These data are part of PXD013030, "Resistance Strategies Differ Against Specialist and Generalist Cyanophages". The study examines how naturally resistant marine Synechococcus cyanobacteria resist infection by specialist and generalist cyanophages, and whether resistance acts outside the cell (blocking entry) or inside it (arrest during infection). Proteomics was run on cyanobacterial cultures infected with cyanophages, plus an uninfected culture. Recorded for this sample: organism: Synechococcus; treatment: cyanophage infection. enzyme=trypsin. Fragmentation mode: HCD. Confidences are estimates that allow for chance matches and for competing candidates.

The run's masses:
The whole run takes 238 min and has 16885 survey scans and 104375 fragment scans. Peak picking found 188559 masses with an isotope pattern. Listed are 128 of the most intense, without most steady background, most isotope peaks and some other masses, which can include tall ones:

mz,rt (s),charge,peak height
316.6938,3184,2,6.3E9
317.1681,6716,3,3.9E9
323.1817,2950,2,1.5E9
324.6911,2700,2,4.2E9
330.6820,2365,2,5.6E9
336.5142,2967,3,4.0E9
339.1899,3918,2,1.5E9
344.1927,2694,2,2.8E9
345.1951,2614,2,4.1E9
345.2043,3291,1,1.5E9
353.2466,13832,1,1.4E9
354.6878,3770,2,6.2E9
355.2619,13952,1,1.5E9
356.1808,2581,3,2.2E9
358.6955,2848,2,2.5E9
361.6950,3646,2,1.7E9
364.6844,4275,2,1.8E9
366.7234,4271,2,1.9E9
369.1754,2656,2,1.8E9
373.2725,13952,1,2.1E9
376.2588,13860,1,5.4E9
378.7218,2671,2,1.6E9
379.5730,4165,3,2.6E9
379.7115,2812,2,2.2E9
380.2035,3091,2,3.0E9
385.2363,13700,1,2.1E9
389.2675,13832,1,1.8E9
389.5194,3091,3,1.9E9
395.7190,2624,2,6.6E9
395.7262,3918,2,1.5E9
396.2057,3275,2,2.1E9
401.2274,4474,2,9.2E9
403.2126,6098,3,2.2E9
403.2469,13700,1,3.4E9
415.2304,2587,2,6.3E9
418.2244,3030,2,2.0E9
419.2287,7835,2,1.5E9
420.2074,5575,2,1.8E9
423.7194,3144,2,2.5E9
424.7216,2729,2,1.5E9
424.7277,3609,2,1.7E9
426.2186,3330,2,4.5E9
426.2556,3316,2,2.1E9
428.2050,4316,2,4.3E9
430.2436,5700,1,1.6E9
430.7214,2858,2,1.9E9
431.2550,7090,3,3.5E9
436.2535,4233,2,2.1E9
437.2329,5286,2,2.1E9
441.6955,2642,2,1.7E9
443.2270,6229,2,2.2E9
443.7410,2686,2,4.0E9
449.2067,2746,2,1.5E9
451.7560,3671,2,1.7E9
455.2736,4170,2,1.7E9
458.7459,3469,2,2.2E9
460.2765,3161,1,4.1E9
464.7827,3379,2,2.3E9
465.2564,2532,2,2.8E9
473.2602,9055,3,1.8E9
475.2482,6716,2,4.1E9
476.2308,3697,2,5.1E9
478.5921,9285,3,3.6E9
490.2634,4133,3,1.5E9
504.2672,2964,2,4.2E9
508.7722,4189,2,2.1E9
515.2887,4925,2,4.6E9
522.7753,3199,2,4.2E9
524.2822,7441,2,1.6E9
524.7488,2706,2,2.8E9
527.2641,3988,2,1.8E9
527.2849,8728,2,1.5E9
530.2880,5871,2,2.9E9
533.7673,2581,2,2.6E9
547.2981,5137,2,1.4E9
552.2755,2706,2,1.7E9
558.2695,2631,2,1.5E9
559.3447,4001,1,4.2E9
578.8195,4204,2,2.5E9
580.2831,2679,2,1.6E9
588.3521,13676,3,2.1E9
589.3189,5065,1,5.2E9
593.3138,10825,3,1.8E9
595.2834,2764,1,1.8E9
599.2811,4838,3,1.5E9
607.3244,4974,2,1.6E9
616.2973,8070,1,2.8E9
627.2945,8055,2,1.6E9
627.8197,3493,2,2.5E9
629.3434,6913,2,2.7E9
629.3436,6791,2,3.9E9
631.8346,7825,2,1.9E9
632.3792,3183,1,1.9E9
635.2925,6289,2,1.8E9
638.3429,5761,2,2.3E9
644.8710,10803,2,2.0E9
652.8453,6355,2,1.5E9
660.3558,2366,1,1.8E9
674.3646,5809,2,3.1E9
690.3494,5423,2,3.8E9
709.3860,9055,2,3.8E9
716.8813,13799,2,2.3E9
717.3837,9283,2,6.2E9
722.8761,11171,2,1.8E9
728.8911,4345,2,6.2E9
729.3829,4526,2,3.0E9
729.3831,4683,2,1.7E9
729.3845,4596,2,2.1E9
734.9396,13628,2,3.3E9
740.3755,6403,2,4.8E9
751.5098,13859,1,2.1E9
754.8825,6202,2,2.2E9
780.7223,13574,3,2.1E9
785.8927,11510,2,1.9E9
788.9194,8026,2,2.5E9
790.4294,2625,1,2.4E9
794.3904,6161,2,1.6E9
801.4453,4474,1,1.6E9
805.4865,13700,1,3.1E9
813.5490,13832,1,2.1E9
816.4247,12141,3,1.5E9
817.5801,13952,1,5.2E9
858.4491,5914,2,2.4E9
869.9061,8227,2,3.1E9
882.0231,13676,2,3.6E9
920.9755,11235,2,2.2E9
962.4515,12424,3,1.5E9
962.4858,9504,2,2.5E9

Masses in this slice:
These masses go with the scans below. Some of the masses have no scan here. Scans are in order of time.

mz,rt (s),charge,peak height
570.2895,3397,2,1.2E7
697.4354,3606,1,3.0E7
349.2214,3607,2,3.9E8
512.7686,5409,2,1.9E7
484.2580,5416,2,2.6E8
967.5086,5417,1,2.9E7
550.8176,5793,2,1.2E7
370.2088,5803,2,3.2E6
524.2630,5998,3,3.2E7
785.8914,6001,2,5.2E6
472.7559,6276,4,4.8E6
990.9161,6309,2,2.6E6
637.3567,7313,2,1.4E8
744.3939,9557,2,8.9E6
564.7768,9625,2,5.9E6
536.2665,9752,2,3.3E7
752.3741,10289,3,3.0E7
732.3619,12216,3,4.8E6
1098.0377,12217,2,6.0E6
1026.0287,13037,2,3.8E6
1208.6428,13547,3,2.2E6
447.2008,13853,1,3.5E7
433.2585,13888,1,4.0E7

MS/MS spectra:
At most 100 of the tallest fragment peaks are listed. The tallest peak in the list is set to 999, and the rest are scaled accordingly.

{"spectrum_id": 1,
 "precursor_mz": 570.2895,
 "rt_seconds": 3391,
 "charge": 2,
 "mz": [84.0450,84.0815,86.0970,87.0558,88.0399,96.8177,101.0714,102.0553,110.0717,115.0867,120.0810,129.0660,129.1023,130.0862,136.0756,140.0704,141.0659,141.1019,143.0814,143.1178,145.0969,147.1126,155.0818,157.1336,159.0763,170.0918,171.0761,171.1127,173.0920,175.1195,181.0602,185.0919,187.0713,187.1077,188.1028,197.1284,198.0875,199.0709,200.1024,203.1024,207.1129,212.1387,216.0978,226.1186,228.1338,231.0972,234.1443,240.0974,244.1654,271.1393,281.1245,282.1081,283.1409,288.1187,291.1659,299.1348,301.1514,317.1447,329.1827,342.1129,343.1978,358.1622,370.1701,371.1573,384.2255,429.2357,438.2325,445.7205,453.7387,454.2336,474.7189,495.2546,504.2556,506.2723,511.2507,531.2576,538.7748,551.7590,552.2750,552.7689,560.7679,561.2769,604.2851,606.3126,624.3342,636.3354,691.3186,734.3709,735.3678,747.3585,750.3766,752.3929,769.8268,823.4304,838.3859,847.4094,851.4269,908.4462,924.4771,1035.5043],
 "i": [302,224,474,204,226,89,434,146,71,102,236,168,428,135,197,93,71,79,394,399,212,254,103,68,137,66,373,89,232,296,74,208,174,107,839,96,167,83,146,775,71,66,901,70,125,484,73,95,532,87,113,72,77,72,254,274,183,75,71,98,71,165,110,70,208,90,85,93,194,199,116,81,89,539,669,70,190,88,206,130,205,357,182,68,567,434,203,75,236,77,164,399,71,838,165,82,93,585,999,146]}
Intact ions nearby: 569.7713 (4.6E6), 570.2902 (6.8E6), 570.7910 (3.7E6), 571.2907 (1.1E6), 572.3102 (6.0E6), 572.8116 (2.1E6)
Ranked matches:
* NTTAQIGYGSK (prob. 99%)
Labelled peaks:
84.0450 → immonium Q-NH3
84.0815 → immonium K-NH3
86.0970 → immonium L/I
87.0558 → a1
101.0714 → immonium Q
129.1023 → y1-H2O
130.0862 → y1-NH3
136.0756 → immonium Y
147.1126 → y1
188.1028 → a2
198.0875 → b2-H2O
199.0709 → b2-NH3
216.0978 → b2
234.1443 → y2
283.1409 → internal TAQ-H2O
291.1659 → y3
299.1348 → b3-H2O
301.1514 → internal TAQ
317.1447 → b3
370.1701 → b4-H2O
371.1573 → b4-NH3
453.7387 → y9-H2O^2
454.2336 → y4
504.2556 → y10-H2O^2
511.2507 → y5
561.2769 → parent-H2O^2
624.3342 → y6
735.3678 → y7-NH3
752.3929 → y7
823.4304 → y8
924.4771 → y9

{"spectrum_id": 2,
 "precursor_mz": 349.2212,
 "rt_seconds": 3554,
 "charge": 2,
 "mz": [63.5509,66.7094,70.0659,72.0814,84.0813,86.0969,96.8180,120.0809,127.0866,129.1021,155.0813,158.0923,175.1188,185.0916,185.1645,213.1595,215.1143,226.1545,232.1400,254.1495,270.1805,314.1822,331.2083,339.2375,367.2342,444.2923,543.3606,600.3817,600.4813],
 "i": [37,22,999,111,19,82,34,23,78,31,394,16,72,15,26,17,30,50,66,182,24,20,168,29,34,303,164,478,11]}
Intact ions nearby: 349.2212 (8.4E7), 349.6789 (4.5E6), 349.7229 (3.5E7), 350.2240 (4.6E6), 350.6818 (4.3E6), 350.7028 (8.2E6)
Ranked matches:
* PGVLVGR (prob. 99%)
Labelled peaks:
70.0659 → immonium P
72.0814 → immonium V
86.0969 → immonium L/I
127.0866 → a2
155.0813 → b2
158.0923 → y1-NH3
175.1188 → y1
185.1645 → internal VL-CO
213.1595 → internal VL
215.1143 → y2-NH3
226.1545 → a3
232.1400 → y2
254.1495 → b3
270.1805 → internal GVL
314.1822 → y3-NH3
331.2083 → y3
339.2375 → a4
367.2342 → b4
444.2923 → y4
543.3606 → y5
600.3817 → y6

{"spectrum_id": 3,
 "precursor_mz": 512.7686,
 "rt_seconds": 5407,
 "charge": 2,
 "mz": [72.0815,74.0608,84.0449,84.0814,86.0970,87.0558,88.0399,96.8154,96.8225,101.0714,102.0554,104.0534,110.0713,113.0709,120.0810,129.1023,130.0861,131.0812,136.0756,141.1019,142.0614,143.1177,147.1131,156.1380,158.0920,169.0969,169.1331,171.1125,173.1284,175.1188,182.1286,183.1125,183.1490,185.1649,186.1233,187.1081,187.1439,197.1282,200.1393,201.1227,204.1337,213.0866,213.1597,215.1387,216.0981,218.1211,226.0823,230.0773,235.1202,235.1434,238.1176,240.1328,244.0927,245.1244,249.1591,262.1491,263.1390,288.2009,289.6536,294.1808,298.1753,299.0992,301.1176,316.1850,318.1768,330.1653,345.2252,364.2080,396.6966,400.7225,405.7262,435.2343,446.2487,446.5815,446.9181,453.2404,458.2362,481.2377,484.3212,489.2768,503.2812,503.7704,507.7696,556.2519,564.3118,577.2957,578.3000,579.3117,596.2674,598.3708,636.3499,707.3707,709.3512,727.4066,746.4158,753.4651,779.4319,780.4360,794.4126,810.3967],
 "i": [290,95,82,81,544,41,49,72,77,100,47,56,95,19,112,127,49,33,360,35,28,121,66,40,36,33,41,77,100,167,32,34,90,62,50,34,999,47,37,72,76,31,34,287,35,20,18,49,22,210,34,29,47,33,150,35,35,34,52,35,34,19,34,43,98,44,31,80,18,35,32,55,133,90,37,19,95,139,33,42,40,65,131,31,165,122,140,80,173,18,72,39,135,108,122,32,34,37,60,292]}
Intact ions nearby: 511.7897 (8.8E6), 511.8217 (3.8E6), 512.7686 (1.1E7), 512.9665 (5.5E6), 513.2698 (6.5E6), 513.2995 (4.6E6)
Ranked matches: none found

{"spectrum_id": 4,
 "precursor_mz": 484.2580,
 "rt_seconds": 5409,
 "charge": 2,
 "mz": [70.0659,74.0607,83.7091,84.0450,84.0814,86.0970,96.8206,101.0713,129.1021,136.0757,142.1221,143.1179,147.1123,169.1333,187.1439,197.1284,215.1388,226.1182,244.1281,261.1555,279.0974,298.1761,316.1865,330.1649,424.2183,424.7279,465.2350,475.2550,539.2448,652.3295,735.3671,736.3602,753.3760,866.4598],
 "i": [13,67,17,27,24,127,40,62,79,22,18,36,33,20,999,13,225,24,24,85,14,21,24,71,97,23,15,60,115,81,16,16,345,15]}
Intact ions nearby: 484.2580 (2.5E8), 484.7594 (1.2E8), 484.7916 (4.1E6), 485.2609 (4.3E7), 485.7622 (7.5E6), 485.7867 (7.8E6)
Ranked matches:
* TLTLDYNK (prob. 99%)
Labelled peaks:
74.0607 → a1
84.0814 → immonium K-NH3
86.0970 → immonium L/I
129.1021 → y1-H2O
136.0757 → immonium Y
147.1123 → y1
187.1439 → a2
197.1284 → b2-H2O
215.1388 → b2
244.1281 → y2-NH3
261.1555 → y2
279.0974 → internal DY
298.1761 → b3-H2O
316.1865 → b3
330.1649 → internal TLD
424.2183 → y3
424.7279 → y7-H2O^2
475.2550 → parent-H2O^2
539.2448 → y4
652.3295 → y5
735.3671 → y6-H2O
753.3760 → y6
866.4598 → y7

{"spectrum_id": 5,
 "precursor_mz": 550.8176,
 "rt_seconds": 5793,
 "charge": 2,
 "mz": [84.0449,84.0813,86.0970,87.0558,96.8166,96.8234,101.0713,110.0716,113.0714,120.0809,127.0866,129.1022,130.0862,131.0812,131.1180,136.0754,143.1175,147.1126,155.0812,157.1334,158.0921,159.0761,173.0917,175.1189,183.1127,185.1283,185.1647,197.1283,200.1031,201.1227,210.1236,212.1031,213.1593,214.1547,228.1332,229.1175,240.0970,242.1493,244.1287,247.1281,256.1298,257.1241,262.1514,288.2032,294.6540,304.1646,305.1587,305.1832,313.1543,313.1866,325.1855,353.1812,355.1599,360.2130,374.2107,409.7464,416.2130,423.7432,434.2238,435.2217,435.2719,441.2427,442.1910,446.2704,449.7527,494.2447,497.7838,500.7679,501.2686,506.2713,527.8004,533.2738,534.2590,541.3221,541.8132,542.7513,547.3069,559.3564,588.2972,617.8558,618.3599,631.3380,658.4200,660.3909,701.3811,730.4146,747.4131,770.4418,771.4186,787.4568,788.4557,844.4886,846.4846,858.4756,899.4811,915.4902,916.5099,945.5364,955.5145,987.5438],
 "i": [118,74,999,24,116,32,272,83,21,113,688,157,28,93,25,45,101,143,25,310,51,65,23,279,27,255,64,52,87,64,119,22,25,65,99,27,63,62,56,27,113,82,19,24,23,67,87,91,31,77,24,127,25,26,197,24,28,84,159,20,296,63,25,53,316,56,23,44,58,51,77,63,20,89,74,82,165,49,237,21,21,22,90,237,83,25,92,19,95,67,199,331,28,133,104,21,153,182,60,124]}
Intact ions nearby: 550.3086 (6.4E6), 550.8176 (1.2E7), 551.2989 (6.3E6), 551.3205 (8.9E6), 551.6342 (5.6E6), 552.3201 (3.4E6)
Ranked matches:
* LAQQLLESAK (prob. 99%)
Labelled peaks:
84.0449 → immonium E-H2O
84.0813 → immonium K-NH3
86.0970 → immonium L/I
101.0713 → immonium Q
129.1022 → y1-H2O
130.0862 → y1-NH3
147.1126 → y1
157.1334 → a2
185.1283 → b2
201.1227 → y2-NH3
305.1832 → y3
313.1866 → b3
416.2130 → y4-H2O
434.2238 → y4
441.2427 → b4
449.7527 → y8-H2O^2
541.8132 → parent-H2O^2
547.3069 → y5
660.3909 → y6
770.4418 → y7-H2O
771.4186 → y7-NH3
788.4557 → y7
899.4811 → y8-NH3
916.5099 → y8
987.5438 → y9

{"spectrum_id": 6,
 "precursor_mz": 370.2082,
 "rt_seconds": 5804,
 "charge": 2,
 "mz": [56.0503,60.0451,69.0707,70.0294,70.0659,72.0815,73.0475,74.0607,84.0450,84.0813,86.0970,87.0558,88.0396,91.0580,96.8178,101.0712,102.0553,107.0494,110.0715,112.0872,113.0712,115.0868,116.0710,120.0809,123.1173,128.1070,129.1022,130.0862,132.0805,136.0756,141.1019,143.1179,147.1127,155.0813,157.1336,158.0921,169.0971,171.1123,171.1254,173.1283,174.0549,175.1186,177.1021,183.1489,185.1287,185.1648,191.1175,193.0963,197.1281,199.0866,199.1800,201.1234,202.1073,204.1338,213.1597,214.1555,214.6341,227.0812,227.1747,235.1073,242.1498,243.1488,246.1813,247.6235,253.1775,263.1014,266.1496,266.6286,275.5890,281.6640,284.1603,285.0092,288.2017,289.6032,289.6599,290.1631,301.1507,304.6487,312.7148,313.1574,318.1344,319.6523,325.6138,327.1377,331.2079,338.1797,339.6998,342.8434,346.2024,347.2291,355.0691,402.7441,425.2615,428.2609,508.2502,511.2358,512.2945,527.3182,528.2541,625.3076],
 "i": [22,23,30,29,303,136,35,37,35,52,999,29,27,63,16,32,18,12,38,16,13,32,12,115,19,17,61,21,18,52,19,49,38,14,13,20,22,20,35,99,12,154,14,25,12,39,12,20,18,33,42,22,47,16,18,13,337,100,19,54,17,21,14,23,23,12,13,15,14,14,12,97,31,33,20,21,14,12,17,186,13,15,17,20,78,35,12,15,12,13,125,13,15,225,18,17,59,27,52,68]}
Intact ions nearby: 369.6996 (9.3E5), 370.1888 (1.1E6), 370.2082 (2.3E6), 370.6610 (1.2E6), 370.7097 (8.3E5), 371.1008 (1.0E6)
Ranked matches:
* (pyro)-QSIPGVR (prob. 65%)
Labelled peaks:
60.0451 → immonium S
70.0659 → immonium P
72.0815 → immonium V
84.0450 → a1
86.0970 → immonium L/I
101.0712 → immonium Q
112.0872 → immonium R-NH3
155.0813 → internal PG
158.0921 → y1-NH3
173.1283 → internal SI-CO
175.1186 → y1
201.1234 → internal SI
214.6341 → y4^2
284.1603 → a3
331.2079 → y3
428.2609 → y4

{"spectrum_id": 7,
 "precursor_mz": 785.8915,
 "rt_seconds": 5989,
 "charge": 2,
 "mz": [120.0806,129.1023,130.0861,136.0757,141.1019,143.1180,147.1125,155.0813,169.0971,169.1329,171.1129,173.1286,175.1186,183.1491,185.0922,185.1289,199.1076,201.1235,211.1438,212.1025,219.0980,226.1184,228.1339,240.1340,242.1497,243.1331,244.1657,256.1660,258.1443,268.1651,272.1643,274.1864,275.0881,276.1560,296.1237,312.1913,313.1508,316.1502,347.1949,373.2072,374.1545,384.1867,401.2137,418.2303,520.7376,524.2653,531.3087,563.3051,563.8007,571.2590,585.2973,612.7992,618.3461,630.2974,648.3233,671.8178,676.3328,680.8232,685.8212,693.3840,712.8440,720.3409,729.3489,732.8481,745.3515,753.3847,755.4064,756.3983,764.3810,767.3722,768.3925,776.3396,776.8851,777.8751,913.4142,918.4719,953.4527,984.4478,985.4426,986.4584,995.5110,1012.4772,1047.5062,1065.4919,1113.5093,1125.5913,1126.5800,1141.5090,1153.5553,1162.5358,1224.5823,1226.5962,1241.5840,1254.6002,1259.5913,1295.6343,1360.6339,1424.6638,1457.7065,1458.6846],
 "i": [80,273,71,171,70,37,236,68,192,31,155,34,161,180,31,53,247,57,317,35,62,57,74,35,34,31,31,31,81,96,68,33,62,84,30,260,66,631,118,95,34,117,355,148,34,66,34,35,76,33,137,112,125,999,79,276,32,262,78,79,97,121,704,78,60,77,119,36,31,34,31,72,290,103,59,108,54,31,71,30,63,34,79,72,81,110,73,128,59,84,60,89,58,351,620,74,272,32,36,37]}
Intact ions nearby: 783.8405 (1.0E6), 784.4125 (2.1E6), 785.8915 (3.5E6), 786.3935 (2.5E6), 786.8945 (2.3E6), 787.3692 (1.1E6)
Ranked matches:
* IPTPDEYHSIAAEK (prob. 99%)
Labelled peaks:
129.1023 → y1-H2O
130.0861 → y1-NH3
136.0757 → immonium Y
147.1125 → y1
171.1129 → internal PT-CO
173.1286 → internal SI-CO
183.1491 → a2
185.1289 → internal IA
199.1076 → internal PT
201.1235 → internal SI
211.1438 → b2
256.1660 → internal IAA
258.1443 → y2-H2O
276.1560 → y2
312.1913 → b3
347.1949 → y3
418.2303 → y4
520.7376 → b9^2
524.2653 → b5
531.3087 → y5
612.7992 → b11^2
618.3461 → y6
630.2974 → y11^2
648.3233 → b12^2
671.8178 → y12-H2O^2
680.8232 → y12^2
712.8440 → b13^2
720.3409 → y13-H2O^2
729.3489 → y13^2
755.4064 → y7
776.8851 → parent-H2O^2
918.4719 → y8
953.4527 → b8
1047.5062 → y9
1153.5553 → b10
1162.5358 → y10
1224.5823 → b11
1241.5840 → y11-H2O
1259.5913 → y11
1295.6343 → b12
1360.6339 → y12
1424.6638 → b13
1457.7065 → y13

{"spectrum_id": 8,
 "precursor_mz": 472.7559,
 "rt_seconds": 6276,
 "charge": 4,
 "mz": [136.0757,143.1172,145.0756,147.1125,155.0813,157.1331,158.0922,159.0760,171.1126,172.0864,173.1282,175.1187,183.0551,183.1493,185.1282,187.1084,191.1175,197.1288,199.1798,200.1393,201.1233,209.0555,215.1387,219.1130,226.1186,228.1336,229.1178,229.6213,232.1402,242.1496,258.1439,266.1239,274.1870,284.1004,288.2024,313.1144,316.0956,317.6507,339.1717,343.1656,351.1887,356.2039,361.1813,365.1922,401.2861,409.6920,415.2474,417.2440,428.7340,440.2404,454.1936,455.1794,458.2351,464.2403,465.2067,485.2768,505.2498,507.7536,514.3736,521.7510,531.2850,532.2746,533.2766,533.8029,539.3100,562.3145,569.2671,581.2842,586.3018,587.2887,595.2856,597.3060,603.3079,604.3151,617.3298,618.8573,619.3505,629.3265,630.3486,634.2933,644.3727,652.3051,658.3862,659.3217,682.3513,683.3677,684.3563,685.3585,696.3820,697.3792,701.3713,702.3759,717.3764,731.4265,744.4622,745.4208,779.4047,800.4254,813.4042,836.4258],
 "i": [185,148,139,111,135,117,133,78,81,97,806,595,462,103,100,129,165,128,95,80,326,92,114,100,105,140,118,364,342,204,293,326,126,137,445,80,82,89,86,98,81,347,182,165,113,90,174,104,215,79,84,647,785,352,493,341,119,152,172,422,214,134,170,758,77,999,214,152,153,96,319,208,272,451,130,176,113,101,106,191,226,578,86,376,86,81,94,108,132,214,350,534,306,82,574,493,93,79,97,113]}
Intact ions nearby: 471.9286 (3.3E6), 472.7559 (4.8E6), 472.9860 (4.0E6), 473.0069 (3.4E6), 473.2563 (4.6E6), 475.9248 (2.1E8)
Ranked matches:
* (cam)-AHVGTEIGPIARPDEIR (prob. 65%)
* AH(cam)VGTEIGPIARPDEIR (prob. 10%)
These differ only in where the modification sits.
Labelled peaks (best match):
158.0922 → y1-NH3
175.1187 → y1
258.1439 → internal VGT
266.1239 → b2
288.2024 → y2
317.6507 → b6-H2O^2
356.2039 → y9^3
365.1922 → b3
417.2440 → y3
428.7340 → y7^2
485.2768 → y8^2
505.2498 → b5-H2O
532.2746 → y4
533.8029 → y9^2
562.3145 → y10^2
618.8573 → y11^2
629.3265 → y5
630.3486 → b12^2
634.2933 → b6-H2O
652.3051 → b6

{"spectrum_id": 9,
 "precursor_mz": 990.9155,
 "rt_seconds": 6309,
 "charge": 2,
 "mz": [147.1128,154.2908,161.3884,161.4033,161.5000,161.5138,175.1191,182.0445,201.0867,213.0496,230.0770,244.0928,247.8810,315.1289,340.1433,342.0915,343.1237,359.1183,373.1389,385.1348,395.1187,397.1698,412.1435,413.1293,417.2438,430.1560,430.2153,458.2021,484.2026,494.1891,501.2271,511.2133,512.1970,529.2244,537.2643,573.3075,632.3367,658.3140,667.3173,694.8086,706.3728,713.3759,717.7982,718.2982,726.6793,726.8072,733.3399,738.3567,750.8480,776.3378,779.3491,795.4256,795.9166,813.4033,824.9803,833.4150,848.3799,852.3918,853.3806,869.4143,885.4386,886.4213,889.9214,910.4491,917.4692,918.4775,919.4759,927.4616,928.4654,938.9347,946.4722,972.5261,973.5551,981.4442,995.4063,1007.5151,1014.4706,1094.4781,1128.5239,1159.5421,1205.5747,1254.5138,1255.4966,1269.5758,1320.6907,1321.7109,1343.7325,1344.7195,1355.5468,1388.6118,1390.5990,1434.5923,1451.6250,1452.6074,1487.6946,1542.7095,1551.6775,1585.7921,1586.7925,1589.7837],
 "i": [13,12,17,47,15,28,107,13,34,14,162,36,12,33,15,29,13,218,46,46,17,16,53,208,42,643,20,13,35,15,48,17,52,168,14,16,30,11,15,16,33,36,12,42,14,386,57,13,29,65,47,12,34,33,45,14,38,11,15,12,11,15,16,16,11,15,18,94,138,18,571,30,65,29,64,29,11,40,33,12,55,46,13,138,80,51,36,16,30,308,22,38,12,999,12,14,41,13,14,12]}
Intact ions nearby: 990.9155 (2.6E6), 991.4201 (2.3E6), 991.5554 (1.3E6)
Ranked matches:
* DNEAVPTC(cam)VM(ox)DSNDLER (prob. 99%)
Labelled peaks:
175.1191 → y1
201.0867 → internal EA
213.0496 → b2-NH3
230.0770 → b2
244.0928 → internal NE
315.1289 → internal NEA
342.0915 → b3-NH3
359.1183 → b3
412.1435 → b4-H2O
413.1293 → b4-NH3
417.2438 → y3
430.1560 → b4
501.2271 → a5
511.2133 → b5-H2O
512.1970 → b5-NH3
529.2244 → b5
694.8086 → y12-CH4SO^2
717.7982 → y12-H2O^2
718.2982 → y12-NH3^2
726.8072 → y12^2
733.3399 → y6
776.3378 → y13^2
848.3799 → y7
995.4063 → y8
1094.4781 → y9
1254.5138 → y10
1355.5468 → y11
1388.6118 → y12-CH4SO
1434.5923 → y12-H2O
1452.6074 → y12
1551.6775 → y13

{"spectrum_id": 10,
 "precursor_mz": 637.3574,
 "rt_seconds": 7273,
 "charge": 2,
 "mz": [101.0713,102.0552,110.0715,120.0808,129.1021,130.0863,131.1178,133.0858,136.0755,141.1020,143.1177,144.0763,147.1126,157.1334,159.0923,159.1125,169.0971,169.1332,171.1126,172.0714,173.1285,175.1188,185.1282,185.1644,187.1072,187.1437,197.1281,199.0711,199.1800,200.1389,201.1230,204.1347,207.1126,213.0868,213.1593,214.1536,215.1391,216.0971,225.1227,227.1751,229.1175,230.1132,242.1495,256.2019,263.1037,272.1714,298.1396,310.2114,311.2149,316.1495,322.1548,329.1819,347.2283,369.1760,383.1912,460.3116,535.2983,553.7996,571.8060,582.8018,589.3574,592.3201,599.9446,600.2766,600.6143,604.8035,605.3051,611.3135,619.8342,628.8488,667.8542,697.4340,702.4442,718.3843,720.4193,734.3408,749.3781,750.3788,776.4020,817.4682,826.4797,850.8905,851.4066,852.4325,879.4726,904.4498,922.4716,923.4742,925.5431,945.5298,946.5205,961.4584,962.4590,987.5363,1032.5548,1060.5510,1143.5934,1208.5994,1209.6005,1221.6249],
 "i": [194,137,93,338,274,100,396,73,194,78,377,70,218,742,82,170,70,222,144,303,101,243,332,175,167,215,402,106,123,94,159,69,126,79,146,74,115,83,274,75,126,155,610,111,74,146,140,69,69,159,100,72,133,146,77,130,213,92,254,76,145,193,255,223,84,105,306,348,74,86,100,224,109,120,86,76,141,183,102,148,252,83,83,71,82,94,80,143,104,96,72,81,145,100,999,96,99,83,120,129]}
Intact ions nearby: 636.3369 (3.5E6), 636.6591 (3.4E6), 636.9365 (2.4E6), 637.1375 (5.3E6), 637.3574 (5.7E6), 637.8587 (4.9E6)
Ranked matches:
* IQSQDIELSIK (prob. 90%)
Labelled peaks:
101.0713 → immonium Q
102.0552 → immonium E
129.1021 → y1-H2O
130.0863 → y1-NH3
147.1126 → y1
214.1536 → a2
225.1227 → b2-NH3
242.1495 → b2
329.1819 → b3
347.2283 → y3
460.3116 → y4
571.8060 → y10-H2O^2
589.3574 → y5
702.4442 → y6
817.4682 → y7
945.5298 → y8
1032.5548 → y9
1143.5934 → y10-NH3

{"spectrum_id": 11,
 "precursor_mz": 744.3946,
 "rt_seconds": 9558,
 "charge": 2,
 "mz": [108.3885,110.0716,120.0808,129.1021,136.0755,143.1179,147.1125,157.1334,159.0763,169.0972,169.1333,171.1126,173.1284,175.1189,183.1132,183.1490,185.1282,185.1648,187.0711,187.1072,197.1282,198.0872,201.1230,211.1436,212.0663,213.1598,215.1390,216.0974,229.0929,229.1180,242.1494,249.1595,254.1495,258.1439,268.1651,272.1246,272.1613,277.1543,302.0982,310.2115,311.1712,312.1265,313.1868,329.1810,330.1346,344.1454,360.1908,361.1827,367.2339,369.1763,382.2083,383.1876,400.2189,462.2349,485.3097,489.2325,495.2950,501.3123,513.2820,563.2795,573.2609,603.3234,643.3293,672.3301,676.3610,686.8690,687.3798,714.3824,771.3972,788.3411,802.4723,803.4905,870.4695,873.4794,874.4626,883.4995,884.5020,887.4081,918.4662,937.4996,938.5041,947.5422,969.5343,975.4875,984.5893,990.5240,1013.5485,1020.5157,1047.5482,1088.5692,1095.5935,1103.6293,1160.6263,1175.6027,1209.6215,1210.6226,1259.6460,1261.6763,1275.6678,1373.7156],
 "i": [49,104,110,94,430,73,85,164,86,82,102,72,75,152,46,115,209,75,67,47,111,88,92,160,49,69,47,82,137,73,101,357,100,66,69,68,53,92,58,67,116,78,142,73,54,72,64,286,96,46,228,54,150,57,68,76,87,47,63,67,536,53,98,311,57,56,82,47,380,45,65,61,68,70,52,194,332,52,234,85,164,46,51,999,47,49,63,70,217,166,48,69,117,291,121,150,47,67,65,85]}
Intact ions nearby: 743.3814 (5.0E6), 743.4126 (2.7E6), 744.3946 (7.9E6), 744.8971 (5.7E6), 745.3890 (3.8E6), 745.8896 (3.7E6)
Ranked matches:
* ALQSLGFVVPDGER (prob. 99%)
Labelled peaks:
120.0808 → immonium F
157.1334 → a2
175.1189 → y1
185.1282 → b2
258.1439 → internal SLG
302.0982 → internal DGE
311.1712 → internal LQS-H2O
313.1868 → b3
329.1810 → internal LQS
361.1827 → y3
369.1763 → internal VPDG
382.2083 → b4-H2O
383.1876 → b4-NH3
400.2189 → b4
495.2950 → b5-H2O
573.2609 → y5
643.3293 → y12-H2O^2
672.3301 → y6
771.3972 → y7
918.4662 → y8
975.4875 → y9
1088.5692 → y10
1175.6027 → y11

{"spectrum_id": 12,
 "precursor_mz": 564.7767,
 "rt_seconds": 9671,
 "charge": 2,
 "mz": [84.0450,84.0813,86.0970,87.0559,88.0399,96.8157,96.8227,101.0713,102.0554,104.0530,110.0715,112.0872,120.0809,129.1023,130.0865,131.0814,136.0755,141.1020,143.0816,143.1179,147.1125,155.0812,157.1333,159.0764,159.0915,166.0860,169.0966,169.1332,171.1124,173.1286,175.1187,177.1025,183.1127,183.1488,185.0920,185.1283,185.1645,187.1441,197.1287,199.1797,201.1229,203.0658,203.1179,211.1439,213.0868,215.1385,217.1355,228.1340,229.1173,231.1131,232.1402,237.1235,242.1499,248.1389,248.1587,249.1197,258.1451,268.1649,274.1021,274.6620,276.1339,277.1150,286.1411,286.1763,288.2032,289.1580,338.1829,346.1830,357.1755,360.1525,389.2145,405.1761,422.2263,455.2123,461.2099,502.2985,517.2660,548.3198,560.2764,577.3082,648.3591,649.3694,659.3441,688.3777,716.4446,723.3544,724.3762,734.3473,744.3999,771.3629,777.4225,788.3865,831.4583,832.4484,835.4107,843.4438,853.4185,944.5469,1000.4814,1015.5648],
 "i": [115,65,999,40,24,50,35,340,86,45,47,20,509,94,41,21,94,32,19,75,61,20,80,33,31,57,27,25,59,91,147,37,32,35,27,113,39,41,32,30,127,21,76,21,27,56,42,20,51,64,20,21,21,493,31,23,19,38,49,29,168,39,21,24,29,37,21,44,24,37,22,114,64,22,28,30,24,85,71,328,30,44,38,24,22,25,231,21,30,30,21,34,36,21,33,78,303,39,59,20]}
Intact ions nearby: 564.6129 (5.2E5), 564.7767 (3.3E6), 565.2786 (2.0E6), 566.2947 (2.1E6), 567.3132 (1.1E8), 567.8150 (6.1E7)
Ranked matches:
* (cam)-AFEFPASFR (prob. 85%)
Labelled peaks:
84.0450 → immonium E-H2O
101.0713 → a1
102.0554 → immonium E
112.0872 → immonium R-NH3
120.0809 → immonium F
175.1187 → y1
248.1389 → a2
276.1339 → b2
289.1580 → y5^2
405.1761 → b3
560.2764 → y5-NH3
577.3082 → y5
724.3762 → y6
835.4107 → y7-H2O
853.4185 → y7
1000.4814 → y8

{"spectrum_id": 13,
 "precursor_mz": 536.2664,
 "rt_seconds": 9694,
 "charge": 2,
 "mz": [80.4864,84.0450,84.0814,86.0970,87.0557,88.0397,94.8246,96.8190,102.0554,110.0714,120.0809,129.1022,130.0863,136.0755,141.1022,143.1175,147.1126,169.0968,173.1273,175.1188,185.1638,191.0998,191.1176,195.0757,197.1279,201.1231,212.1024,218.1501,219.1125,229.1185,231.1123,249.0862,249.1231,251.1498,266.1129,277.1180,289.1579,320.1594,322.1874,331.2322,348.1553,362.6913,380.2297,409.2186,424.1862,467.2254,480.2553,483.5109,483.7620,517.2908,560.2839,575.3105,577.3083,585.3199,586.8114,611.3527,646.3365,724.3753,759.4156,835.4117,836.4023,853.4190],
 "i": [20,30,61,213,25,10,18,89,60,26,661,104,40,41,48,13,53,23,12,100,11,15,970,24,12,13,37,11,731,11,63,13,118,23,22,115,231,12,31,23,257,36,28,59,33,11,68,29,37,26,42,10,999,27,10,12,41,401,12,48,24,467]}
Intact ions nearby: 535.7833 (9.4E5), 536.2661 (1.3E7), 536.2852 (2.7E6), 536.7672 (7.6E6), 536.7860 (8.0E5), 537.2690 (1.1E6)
Compared with scan 12, this peptide measures about 57.02 Da lighter. Recurring here: scan 12's y1, y5, y5^2, y6 and y7. Shifted by that mass: that scan's b2 to 219.1125, b3 to 348.1553.
Ranked matches:
* AFEFPASFR (prob. 99%)
Labelled peaks:
84.0450 → immonium E-H2O
102.0554 → immonium E
120.0809 → immonium F
141.1022 → internal PA-CO
169.0968 → internal PA
175.1188 → y1
191.1176 → a2
219.1125 → b2
249.1231 → internal FE-CO
277.1180 → internal FE
289.1579 → y5^2
320.1594 → a3
322.1874 → y2
348.1553 → b3
362.6913 → y6^2
409.2186 → y3
424.1862 → internal FEF
480.2553 → y4
560.2839 → y5-NH3
577.3083 → y5
724.3753 → y6
835.4117 → y7-H2O
853.4190 → y7

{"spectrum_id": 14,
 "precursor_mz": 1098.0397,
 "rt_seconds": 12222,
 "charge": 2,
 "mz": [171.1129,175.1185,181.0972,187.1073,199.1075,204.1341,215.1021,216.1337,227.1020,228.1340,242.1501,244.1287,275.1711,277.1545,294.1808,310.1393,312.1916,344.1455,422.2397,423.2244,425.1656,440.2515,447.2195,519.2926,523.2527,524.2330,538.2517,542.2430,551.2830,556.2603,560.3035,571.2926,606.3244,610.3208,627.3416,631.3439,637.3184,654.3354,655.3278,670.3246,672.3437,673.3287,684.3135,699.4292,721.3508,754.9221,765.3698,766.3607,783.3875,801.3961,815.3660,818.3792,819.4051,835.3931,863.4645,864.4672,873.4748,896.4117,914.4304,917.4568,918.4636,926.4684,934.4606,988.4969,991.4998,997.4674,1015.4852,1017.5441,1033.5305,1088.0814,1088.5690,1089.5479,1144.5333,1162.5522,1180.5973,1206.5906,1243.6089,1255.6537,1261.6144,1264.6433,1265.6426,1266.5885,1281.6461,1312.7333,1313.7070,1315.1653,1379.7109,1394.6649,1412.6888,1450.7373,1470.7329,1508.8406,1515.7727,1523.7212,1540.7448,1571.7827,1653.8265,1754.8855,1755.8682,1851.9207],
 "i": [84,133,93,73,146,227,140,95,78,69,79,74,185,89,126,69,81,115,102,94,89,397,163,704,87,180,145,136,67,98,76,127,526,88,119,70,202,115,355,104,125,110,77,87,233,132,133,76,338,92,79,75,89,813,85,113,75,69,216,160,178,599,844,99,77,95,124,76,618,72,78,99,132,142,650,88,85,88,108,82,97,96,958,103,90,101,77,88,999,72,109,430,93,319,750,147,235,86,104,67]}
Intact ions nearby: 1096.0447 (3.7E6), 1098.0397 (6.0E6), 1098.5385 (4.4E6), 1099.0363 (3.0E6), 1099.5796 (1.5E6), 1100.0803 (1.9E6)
Ranked matches:
* VDEPTLQMTFVVNDSPFAGK (prob. 99%)
Labelled peaks:
171.1129 → internal PT-CO
181.0972 → internal PT-H2O
187.1073 → a2
199.1075 → internal PT
204.1341 → y2
215.1021 → b2
227.1020 → internal EP
242.1501 → internal LQ
275.1711 → y3
294.1808 → internal PTL-H2O
312.1916 → internal PTL
344.1455 → b3
422.2397 → y4
440.2515 → internal PTLQ
519.2926 → y5
524.2330 → b5-H2O
542.2430 → b5
571.2926 → internal PTLQM
606.3244 → y6
637.3184 → b6-H2O
655.3278 → b6
721.3508 → y7
765.3698 → b7-H2O
766.3607 → b7-NH3
783.3875 → b7
835.3931 → y8
896.4117 → b8-H2O
914.4304 → b8
917.4568 → y17-H2O^2
926.4684 → y17^2
934.4606 → y9
997.4674 → b9-H2O
1015.4852 → b9
1033.5305 → y10
1144.5333 → b10-H2O
1162.5522 → b10
1180.5973 → y11
1243.6089 → b11-H2O
1261.6144 → b11
1281.6461 → y12
1394.6649 → y13-H2O
1412.6888 → y13
1523.7212 → y14-NH3
1540.7448 → y14
1653.8265 → y15
1754.8855 → y16
1851.9207 → y17

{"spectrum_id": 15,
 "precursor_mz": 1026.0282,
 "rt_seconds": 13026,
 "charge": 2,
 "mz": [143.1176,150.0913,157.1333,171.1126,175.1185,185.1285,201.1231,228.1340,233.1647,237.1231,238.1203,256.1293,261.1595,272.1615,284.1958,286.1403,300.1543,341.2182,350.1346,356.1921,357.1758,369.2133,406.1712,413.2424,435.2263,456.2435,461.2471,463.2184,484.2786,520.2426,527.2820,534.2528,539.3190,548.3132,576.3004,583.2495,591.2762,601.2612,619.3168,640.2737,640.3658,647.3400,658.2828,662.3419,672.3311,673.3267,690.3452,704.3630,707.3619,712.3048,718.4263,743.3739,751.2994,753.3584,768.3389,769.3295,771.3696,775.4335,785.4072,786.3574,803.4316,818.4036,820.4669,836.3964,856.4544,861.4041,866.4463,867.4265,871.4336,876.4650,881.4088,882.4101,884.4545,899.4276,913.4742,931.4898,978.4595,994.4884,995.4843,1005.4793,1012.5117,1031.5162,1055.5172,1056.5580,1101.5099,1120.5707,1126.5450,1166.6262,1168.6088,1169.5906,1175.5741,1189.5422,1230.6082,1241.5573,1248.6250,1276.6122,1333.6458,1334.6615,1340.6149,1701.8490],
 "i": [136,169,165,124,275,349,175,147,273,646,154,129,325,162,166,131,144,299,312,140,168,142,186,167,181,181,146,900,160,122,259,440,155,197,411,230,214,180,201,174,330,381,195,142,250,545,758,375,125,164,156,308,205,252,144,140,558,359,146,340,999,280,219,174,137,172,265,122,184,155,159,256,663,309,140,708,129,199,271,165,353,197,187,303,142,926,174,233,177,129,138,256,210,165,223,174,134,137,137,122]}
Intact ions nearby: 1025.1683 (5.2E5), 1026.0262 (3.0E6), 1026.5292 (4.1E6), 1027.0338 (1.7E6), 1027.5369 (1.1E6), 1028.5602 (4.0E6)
Ranked matches: no confident match

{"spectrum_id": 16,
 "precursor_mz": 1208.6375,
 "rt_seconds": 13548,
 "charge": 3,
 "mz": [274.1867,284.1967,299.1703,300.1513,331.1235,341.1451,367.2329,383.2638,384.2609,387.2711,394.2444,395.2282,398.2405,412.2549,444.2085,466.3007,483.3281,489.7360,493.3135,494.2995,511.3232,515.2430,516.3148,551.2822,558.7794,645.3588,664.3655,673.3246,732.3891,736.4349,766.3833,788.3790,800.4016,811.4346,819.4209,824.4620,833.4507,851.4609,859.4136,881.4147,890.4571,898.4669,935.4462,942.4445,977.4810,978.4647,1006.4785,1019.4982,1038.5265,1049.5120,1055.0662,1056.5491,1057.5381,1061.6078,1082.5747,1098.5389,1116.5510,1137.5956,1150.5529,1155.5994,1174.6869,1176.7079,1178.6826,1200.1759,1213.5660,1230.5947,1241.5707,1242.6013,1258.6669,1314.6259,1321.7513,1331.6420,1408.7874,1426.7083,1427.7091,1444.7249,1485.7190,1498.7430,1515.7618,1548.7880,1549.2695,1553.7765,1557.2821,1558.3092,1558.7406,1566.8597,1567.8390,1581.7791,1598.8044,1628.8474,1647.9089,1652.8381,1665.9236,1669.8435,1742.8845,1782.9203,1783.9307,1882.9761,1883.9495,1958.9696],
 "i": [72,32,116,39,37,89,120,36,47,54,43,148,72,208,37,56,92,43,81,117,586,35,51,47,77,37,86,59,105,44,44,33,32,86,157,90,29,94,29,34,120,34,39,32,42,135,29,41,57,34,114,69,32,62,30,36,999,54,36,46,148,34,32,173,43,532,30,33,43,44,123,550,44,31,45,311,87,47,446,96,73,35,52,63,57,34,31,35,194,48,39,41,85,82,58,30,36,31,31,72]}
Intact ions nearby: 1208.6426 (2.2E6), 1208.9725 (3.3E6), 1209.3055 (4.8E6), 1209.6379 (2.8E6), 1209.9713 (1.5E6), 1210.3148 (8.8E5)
Ranked matches:
* QIGIVPQDPLLFSGTVSENIALTNPEASSEEIVR (prob. 90%)
Labelled peaks:
274.1867 → y2
284.1967 → internal IGI
299.1703 → b3
331.1235 → internal SEN
341.1451 → internal PQD
367.2329 → internal GIVP
383.2638 → internal IGIV
384.2609 → a4
387.2711 → y3
394.2444 → b4-H2O
395.2282 → b4-NH3
412.2549 → b4
444.2085 → internal SENI
483.3281 → a5
493.3135 → b5-H2O
494.2995 → b5-NH3
511.3232 → b5
516.3148 → y4
551.2822 → internal PQDPL
558.7794 → y10^2
645.3588 → y5
664.3655 → internal PQDPLL
732.3891 → y6
736.4349 → b7
819.4209 → y7
833.4507 → b8-H2O
851.4609 → b8
890.4571 → y8
1019.4982 → y9
1061.6078 → b10
1098.5389 → y10-H2O
1116.5510 → y10
1174.6869 → b11
1213.5660 → y11-NH3
1230.5947 → y11
1314.6259 → y12-NH3
1321.7513 → b12
1331.6420 → y12
1408.7874 → b13
1426.7083 → y13-H2O
1427.7091 → y13-NH3
1444.7249 → y13
1498.7430 → y14-NH3
1515.7618 → y14
1557.2821 → y29^2
1566.8597 → b15
1628.8474 → y15
1647.9089 → b16-H2O
1665.9236 → b16
1742.8845 → y16
1958.9696 → y18

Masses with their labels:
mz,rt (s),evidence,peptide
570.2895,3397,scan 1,NTTAQIGYGSK
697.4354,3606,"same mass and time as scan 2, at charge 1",PGVLVGR
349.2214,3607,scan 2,PGVLVGR
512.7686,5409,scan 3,no label
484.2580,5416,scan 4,TLTLDYNK
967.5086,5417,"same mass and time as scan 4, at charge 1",TLTLDYNK
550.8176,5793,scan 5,LAQQLLESAK
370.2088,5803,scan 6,(pyro)-QSIPGVR (uncertain)
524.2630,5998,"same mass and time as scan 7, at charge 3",IPTPDEYHSIAAEK
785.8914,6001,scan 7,IPTPDEYHSIAAEK
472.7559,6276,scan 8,(cam)-AHVGTEIGPIARPDEIR (uncertain)
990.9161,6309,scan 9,DNEAVPTC(cam)VM(ox)DSNDLER
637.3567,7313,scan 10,IQSQDIELSIK
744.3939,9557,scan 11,ALQSLGFVVPDGER
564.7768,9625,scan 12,(cam)-AFEFPASFR
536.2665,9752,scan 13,AFEFPASFR
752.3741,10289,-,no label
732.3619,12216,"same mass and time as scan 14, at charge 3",VDEPTLQMTFVVNDSPFAGK
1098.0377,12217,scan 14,VDEPTLQMTFVVNDSPFAGK
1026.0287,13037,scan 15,no label
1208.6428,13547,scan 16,QIGIVPQDPLLFSGTVSENIALTNPEASSEEIVR
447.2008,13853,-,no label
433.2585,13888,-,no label